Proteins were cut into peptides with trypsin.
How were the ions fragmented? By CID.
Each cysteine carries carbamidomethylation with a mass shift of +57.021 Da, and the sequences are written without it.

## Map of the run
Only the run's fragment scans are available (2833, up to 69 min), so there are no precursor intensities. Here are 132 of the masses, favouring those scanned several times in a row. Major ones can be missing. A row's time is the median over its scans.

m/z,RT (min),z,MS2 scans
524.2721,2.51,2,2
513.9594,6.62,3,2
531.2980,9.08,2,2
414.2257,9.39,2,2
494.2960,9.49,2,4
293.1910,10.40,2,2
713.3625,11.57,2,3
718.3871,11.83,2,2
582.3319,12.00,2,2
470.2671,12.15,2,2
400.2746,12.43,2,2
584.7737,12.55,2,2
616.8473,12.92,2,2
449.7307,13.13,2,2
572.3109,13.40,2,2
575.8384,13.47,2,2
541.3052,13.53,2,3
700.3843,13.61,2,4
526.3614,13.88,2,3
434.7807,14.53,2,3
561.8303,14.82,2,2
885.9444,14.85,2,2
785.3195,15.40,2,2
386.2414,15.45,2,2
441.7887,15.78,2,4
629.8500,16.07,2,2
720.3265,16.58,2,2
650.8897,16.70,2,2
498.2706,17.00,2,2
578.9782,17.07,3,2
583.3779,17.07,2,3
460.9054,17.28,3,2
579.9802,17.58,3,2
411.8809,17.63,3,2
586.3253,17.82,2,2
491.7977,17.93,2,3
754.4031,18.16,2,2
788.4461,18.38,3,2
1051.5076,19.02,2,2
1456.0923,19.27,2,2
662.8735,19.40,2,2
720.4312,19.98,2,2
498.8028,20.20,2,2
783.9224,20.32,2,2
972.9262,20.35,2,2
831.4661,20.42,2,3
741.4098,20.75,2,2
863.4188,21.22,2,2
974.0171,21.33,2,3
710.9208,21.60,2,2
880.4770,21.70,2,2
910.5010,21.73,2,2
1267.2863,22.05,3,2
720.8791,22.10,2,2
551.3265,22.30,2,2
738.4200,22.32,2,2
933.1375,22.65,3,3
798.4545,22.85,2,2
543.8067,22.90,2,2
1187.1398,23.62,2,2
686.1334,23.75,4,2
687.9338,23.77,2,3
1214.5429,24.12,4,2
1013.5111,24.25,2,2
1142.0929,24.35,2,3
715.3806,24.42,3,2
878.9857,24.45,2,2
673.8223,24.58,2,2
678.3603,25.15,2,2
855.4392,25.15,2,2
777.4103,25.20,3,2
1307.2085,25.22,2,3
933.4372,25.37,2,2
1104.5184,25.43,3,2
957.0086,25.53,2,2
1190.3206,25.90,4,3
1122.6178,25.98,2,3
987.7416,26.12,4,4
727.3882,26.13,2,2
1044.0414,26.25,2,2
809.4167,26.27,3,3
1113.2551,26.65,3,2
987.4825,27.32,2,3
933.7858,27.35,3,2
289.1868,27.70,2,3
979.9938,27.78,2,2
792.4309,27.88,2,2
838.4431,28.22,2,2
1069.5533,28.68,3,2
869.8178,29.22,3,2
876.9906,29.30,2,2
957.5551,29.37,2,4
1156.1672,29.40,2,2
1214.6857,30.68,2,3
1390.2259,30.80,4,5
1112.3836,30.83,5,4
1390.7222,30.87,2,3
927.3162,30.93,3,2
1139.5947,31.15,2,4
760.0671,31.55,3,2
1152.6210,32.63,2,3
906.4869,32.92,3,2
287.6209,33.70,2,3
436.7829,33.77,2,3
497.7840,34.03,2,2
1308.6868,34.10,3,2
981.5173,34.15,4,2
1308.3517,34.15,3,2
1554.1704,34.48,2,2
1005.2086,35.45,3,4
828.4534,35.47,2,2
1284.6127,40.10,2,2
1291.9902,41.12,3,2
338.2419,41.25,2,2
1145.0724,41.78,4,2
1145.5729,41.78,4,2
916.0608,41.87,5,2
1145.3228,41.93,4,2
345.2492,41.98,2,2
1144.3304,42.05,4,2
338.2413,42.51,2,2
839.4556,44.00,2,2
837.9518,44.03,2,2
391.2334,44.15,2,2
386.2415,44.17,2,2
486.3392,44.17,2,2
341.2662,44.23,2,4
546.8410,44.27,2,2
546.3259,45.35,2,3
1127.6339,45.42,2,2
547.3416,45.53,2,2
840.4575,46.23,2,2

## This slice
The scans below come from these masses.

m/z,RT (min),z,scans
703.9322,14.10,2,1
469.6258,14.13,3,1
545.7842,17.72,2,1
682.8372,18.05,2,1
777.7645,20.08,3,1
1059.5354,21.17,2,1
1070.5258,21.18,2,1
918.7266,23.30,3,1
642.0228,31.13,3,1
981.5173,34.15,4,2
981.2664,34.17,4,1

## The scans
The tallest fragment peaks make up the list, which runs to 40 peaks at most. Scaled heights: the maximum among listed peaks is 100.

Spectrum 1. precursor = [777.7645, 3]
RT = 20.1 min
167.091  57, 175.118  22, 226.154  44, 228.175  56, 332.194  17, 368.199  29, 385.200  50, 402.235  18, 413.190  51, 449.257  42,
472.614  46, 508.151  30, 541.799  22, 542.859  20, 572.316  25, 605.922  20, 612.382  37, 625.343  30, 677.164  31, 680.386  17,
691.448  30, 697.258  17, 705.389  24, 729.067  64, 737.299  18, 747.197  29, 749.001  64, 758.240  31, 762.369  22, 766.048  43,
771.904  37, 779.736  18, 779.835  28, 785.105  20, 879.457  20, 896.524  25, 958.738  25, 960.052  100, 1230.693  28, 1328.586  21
Possible sequences:
  FAGHPAAQVKLEWPKVPSNVR | 0.90
Fragment assignments:
* 175.118 = y1
* 385.200 = a4
* 413.190 = b4
* 541.799 = y9^2
* 572.316 = y5
* 625.343 = b12^2
* 762.369 = b8-H2O
* 879.457 = b9
* 896.524 = y8
* 960.052 = y17^2

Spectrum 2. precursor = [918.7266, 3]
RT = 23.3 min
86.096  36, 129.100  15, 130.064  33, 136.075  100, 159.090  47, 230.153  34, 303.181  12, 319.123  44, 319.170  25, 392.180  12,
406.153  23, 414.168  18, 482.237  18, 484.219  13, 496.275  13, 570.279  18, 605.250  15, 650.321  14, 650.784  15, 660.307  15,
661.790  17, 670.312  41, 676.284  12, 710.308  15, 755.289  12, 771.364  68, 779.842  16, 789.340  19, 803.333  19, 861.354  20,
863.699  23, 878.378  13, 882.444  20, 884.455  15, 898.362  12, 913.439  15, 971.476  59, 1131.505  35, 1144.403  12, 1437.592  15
Possible sequences:
  YFDCTKDGSLYSWCSLTTSYSGR | 0.90
Fragment assignments:
* 86.096 = imm. L/I
* 136.075 = imm. Y
* 159.090 = imm. W
* 319.170 = y3
* 482.237 = y4
* 650.784 = y11-NH3^2
* 670.312 = y6
* 710.308 = b12-H2O^2
* 771.364 = y7
* 803.333 = b13-H2O^2
* 884.455 = y8
* 971.476 = y9
* 1131.505 = y10
* 1437.592 = b12

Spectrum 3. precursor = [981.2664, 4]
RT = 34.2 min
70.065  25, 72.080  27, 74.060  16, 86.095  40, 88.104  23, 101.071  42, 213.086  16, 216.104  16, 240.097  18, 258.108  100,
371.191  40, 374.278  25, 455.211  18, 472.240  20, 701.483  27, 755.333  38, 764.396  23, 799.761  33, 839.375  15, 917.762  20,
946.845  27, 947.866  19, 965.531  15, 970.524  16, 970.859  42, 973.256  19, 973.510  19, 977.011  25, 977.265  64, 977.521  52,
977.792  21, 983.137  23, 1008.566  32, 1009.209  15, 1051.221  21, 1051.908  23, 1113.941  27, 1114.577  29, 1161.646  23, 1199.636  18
Possible sequences:
  [Gln->pyro-Glu]-QELTNWEIAQTVLVALHSSSPTQEVM[Oxidation]EEATLIVKK | 0.40
  [Gln->pyro-Glu]-QELTNWEIAQTVLVALH[Oxidation]SSSPTQEVMEEATLIVKK | 0.10
  [Gln->pyro-Glu]-QELTNWEIAQTVLVALHSSSP[Oxidation]TQEVMEEATLIVKK | 0.05
Too few site-determining ions to place the modification firmly.
Fragment assignments for the first candidate:
* 70.065 = imm. P
* 72.080 = imm. V
* 74.060 = y1^2
* 86.095 = imm. L/I
* 101.071 = imm. Q
* 213.086 = a2
* 374.278 = y3
* 455.211 = b4
* 701.483 = y6
* 755.333 = b6
* 977.011 = precursor-NH3^4
* 977.265 = precursor-NH3^4 isotope
* 977.521 = precursor-NH3^4 2nd isotope

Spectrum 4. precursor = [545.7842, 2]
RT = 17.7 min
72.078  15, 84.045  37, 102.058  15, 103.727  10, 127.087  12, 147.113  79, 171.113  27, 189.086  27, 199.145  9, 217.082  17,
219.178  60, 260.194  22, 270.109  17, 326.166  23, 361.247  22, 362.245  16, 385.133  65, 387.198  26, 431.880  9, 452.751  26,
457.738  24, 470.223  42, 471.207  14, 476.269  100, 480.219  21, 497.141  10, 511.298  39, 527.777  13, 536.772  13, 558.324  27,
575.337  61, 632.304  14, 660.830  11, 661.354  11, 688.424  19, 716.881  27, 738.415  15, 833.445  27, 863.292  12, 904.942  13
Possible sequences:
  EGTDLVDTLK | 0.99
Fragment assignments:
* 84.045 = imm. E-H2O
* 147.113 = y1
* 189.086 = TD-CO internal
* 217.082 = TD internal
* 260.194 = y2
* 270.109 = b3-H2O
* 361.247 = y3
* 385.133 = b4-H2O
* 452.751 = y8^2
* 476.269 = y4
* 536.772 = precursor-H2O^2
* 575.337 = y5
* 688.424 = y6

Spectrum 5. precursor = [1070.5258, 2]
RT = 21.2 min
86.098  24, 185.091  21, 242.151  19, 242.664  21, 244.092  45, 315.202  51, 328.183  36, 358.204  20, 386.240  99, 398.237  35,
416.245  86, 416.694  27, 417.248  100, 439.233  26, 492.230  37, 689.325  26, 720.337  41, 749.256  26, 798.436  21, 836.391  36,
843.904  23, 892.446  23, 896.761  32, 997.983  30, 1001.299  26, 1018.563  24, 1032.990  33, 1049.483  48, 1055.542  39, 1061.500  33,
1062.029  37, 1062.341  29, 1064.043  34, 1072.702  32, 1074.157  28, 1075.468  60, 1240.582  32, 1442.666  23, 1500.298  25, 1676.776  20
Possible sequences:
  LQDLVETTYEQLPSDAPAK with a sodium ion in place of a proton (+21.982 Da); the site is not settled | 0.40
Fragment assignments:
* 86.098 = imm. L/I
* 242.151 = b2
* 315.202 = y3
* 386.240 = y4
* 798.436 = y8
* 892.446 = y16^2
* 1061.500 = precursor-H2O^2
* 1062.029 = precursor-NH3^2
* 1240.582 = y11
* 1442.666 = y13

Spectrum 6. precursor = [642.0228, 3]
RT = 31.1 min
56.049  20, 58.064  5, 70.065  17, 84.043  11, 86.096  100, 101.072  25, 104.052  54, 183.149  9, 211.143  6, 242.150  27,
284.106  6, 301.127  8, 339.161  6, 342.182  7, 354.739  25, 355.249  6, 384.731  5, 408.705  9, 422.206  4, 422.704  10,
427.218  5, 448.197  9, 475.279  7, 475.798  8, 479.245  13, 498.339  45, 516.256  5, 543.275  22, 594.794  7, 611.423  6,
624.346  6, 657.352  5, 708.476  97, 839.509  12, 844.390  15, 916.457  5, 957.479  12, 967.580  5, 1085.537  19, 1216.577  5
Possible sequences:
  YHFPEGLLQMPIPLIR | 0.99
Fragment assignments:
* 70.065 = imm. P
* 84.043 = imm. E-H2O
* 86.096 = imm. L/I
* 101.072 = imm. Q
* 104.052 = imm. M
* 183.149 = PI-CO internal
* 211.143 = PI internal
* 242.150 = LQ internal
* 301.127 = b2
* 342.182 = MPI internal
* 354.739 = y6^2
* 422.704 = b7^2
* 448.197 = b3
* 479.245 = b8^2
* 498.339 = y4
* 543.275 = b9^2
* 611.423 = y5
* 708.476 = y6
* 839.509 = y7
* 844.390 = b7
* 957.479 = b8
* 967.580 = y8
* 1085.537 = b9
* 1216.577 = b10

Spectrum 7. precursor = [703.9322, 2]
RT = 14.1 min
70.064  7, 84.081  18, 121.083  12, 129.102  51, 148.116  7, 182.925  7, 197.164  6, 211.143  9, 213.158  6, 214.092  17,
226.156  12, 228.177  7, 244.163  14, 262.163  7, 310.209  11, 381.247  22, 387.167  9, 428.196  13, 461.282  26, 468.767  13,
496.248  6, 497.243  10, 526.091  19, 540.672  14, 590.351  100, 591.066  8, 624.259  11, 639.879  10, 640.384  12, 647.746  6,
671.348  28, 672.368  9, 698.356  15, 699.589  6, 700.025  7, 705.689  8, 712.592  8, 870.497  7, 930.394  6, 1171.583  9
Possible sequences:
  KVPIVAKPGLCPK | 0.90
Fragment assignments:
* 70.064 = imm. P
* 84.081 = imm. K-NH3
* 129.102 = y1-H2O
* 211.143 = b2-NH3
* 244.163 = y2
* 310.209 = VPI internal
* 381.247 = PIVA internal
* 387.167 = y3-NH3
* 428.196 = PGLC internal
* 590.351 = y11^2
* 639.879 = y12^2
* 640.384 = y12^2 isotope
* 671.348 = y6
* 870.497 = y8

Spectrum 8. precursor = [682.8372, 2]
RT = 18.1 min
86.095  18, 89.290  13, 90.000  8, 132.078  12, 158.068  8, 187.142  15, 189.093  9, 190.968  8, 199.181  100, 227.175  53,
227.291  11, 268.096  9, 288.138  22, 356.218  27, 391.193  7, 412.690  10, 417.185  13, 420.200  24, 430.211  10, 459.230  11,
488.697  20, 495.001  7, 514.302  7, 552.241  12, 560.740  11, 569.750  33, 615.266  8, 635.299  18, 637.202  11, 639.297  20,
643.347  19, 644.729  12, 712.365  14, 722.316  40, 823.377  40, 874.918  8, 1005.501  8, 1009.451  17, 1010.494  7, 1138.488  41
Possible sequences:
  LIEWTSSQNMR | 0.99
Fragment assignments:
* 86.095 = imm. L/I
* 199.181 = a2
* 227.175 = b2
* 356.218 = b3
* 420.200 = y3
* 560.740 = y9-H2O^2
* 569.750 = y9^2
* 635.299 = y5
* 643.347 = b5
* 712.365 = b6-H2O
* 722.316 = y6
* 823.377 = y7
* 1009.451 = y8
* 1138.488 = y9

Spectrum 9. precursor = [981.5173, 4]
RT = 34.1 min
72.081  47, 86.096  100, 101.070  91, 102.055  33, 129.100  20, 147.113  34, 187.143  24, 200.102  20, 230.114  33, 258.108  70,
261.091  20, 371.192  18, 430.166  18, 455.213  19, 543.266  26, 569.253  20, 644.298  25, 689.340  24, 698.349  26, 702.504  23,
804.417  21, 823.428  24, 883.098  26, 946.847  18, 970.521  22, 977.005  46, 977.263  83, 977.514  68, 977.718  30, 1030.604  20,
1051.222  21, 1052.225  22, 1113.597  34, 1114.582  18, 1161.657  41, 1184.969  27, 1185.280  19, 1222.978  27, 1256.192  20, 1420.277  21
Possible sequences:
  QELTNWEIAQTVLVALHSSSPTQEVMEEATLIVKK | 0.60
Fragment assignments:
* 72.081 = imm. V
* 86.096 = imm. L/I
* 101.070 = a1
* 102.055 = imm. E
* 147.113 = y1
* 200.102 = AQ internal
* 230.114 = a2
* 258.108 = b2
* 261.091 = ME internal
* 371.192 = b3
* 455.213 = b4-NH3
* 569.253 = b5-NH3
* 946.847 = y26^3
* 970.521 = y27^3
* 977.005 = precursor-H2O^4
* 977.263 = precursor-NH3^4
* 977.514 = precursor-NH3^4 isotope
* 1030.604 = y9
* 1051.222 = y29^3
* 1161.657 = y10
* 1184.969 = y32^3

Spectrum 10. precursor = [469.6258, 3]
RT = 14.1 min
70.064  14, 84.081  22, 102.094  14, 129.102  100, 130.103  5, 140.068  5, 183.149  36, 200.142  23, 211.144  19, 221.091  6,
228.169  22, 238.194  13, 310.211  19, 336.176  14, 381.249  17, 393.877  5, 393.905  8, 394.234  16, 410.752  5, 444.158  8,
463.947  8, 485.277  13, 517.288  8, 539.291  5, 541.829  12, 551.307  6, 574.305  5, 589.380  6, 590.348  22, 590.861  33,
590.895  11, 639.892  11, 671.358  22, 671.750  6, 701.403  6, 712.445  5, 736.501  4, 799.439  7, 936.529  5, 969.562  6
The same neutral mass as scan 7, in a different charge state and at about the same time. The peaks in common include scan 7's y6, y11^2 and y12^2.
Possible sequences:
  KVPIVAKPGLCPK | 0.99
Fragment assignments:
* 70.064 = imm. P
* 84.081 = imm. K-NH3
* 129.102 = y1-H2O
* 211.144 = b2-NH3
* 228.169 = b2
* 310.211 = VPI internal
* 336.176 = y6^2
* 381.249 = PIVA internal
* 393.905 = y11^3
* 463.947 = precursor-NH3^3
* 485.277 = y9^2
* 517.288 = y4
* 541.829 = y10^2
* 574.305 = y5
* 590.348 = y11^2
* 639.892 = y12^2
* 671.358 = y6
* 736.501 = b7
* 799.439 = y7
* 969.562 = y9

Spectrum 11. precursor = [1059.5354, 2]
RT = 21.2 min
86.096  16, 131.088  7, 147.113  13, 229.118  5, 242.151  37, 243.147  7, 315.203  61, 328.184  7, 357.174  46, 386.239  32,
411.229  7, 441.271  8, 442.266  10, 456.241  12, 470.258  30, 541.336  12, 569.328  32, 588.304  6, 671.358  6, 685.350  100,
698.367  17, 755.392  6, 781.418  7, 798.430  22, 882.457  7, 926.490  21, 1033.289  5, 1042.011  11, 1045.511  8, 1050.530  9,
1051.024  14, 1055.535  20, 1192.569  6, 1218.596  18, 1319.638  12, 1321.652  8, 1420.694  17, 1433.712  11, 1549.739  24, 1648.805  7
Possible sequences:
  LQDLVETTYEQLPSDAPAK | 0.99
Fragment assignments:
* 86.096 = imm. L/I
* 147.113 = y1
* 229.118 = DL internal
* 242.151 = b2
* 315.203 = y3
* 328.184 = DLV internal
* 357.174 = b3
* 386.239 = y4
* 442.266 = a4
* 456.241 = QDLV internal
* 470.258 = b4
* 541.336 = a5
* 569.328 = b5
* 588.304 = y6
* 685.350 = y7
* 698.367 = b6
* 781.418 = b7-H2O
* 798.430 = y8
* 882.457 = b8-H2O
* 926.490 = y9
* 1045.511 = b9-H2O
* 1050.530 = precursor-H2O^2
* 1051.024 = precursor-NH3^2
* 1055.535 = y10
* 1192.569 = b10
* 1218.596 = y11
* 1319.638 = y12
* 1420.694 = y13
* 1433.712 = b12
* 1549.739 = y14
* 1648.805 = y15

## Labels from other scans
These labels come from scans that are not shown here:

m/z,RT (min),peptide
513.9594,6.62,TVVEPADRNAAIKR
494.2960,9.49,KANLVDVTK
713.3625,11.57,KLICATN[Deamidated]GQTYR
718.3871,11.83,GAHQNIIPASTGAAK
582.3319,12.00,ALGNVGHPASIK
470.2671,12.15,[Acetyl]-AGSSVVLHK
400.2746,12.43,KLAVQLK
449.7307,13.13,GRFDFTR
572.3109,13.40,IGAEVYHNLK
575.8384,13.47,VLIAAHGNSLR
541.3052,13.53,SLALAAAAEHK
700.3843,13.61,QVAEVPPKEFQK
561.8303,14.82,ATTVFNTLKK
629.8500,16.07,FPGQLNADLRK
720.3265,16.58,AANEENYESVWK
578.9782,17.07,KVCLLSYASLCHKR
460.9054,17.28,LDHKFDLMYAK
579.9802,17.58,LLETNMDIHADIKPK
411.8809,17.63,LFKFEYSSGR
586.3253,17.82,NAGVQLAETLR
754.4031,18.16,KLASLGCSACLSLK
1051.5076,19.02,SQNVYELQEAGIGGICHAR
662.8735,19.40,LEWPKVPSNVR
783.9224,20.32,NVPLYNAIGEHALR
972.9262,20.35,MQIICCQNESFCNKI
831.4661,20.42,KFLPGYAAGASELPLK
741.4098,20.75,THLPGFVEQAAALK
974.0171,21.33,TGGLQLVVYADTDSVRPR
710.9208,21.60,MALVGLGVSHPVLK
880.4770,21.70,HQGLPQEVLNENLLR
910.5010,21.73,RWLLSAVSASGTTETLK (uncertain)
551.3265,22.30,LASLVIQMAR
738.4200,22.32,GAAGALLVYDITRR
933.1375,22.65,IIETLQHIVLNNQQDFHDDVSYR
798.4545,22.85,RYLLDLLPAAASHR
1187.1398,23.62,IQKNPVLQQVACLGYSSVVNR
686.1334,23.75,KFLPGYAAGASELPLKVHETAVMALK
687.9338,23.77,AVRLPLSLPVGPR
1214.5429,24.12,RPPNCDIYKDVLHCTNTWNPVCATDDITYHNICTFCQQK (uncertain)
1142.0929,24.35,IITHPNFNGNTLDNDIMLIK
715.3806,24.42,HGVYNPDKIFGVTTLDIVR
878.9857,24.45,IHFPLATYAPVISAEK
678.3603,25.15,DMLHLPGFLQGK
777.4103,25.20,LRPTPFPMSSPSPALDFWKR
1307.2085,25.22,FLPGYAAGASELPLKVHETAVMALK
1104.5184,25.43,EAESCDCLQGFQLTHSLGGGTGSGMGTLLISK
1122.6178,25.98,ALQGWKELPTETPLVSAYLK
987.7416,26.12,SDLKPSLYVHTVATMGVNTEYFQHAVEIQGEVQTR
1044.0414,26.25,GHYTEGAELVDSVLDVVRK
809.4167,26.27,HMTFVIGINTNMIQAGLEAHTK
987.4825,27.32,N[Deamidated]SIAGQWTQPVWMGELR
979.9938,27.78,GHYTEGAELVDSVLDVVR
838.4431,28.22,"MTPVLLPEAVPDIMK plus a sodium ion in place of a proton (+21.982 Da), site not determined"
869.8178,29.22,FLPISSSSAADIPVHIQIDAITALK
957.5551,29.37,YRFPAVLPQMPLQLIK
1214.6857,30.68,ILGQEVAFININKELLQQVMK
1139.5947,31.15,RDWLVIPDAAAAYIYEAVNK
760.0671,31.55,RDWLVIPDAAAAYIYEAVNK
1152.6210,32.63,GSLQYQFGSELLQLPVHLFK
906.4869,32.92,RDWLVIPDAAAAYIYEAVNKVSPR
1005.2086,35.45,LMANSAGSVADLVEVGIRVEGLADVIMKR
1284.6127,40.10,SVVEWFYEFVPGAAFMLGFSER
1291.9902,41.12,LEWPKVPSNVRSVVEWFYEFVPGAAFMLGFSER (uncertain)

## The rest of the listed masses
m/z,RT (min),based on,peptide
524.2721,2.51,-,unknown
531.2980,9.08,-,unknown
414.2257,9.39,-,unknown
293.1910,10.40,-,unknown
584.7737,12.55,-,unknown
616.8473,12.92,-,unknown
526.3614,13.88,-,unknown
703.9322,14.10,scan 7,KVPIVAKPGLCPK
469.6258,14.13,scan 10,KVPIVAKPGLCPK
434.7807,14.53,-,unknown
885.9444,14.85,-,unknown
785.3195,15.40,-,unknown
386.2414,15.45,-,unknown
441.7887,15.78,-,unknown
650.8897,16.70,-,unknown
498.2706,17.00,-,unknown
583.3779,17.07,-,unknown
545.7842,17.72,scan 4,EGTDLVDTLK
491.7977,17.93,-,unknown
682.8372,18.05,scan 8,LIEWTSSQNMR
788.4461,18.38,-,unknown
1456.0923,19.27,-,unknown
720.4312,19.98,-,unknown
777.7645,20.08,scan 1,FAGHPAAQVKLEWPKVPSNVR
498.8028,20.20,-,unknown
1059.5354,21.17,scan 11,LQDLVETTYEQLPSDAPAK
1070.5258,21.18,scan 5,LQDLVETTYEQLPSDAPAK + a sodium ion in place of a proton (+21.982 Da) (site open) (only a guess)
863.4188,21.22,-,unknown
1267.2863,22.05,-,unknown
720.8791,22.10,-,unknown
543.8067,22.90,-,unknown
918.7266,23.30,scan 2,YFDCTKDGSLYSWCSLTTSYSGR
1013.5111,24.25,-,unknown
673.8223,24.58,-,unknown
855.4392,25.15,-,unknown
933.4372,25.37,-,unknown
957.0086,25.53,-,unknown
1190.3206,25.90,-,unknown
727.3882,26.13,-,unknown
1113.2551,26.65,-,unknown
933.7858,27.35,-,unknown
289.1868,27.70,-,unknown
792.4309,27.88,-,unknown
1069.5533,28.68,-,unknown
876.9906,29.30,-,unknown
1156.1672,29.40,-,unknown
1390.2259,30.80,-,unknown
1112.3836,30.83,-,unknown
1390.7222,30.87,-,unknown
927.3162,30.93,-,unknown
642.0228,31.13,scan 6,YHFPEGLLQMPIPLIR
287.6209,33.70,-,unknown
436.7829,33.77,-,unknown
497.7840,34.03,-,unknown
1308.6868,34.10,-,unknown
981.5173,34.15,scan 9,QELTNWEIAQTVLVALHSSSPTQEVMEEATLIVKK (uncertain)
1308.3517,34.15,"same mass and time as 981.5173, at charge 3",QELTNWEIAQTVLVALHSSSPTQEVMEEATLIVKK (uncertain)
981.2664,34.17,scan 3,[Gln->pyro-Glu]-QELTNWEIAQTVLVALHSSSPTQEVM[Oxidation]EEATLIVKK (only a guess)
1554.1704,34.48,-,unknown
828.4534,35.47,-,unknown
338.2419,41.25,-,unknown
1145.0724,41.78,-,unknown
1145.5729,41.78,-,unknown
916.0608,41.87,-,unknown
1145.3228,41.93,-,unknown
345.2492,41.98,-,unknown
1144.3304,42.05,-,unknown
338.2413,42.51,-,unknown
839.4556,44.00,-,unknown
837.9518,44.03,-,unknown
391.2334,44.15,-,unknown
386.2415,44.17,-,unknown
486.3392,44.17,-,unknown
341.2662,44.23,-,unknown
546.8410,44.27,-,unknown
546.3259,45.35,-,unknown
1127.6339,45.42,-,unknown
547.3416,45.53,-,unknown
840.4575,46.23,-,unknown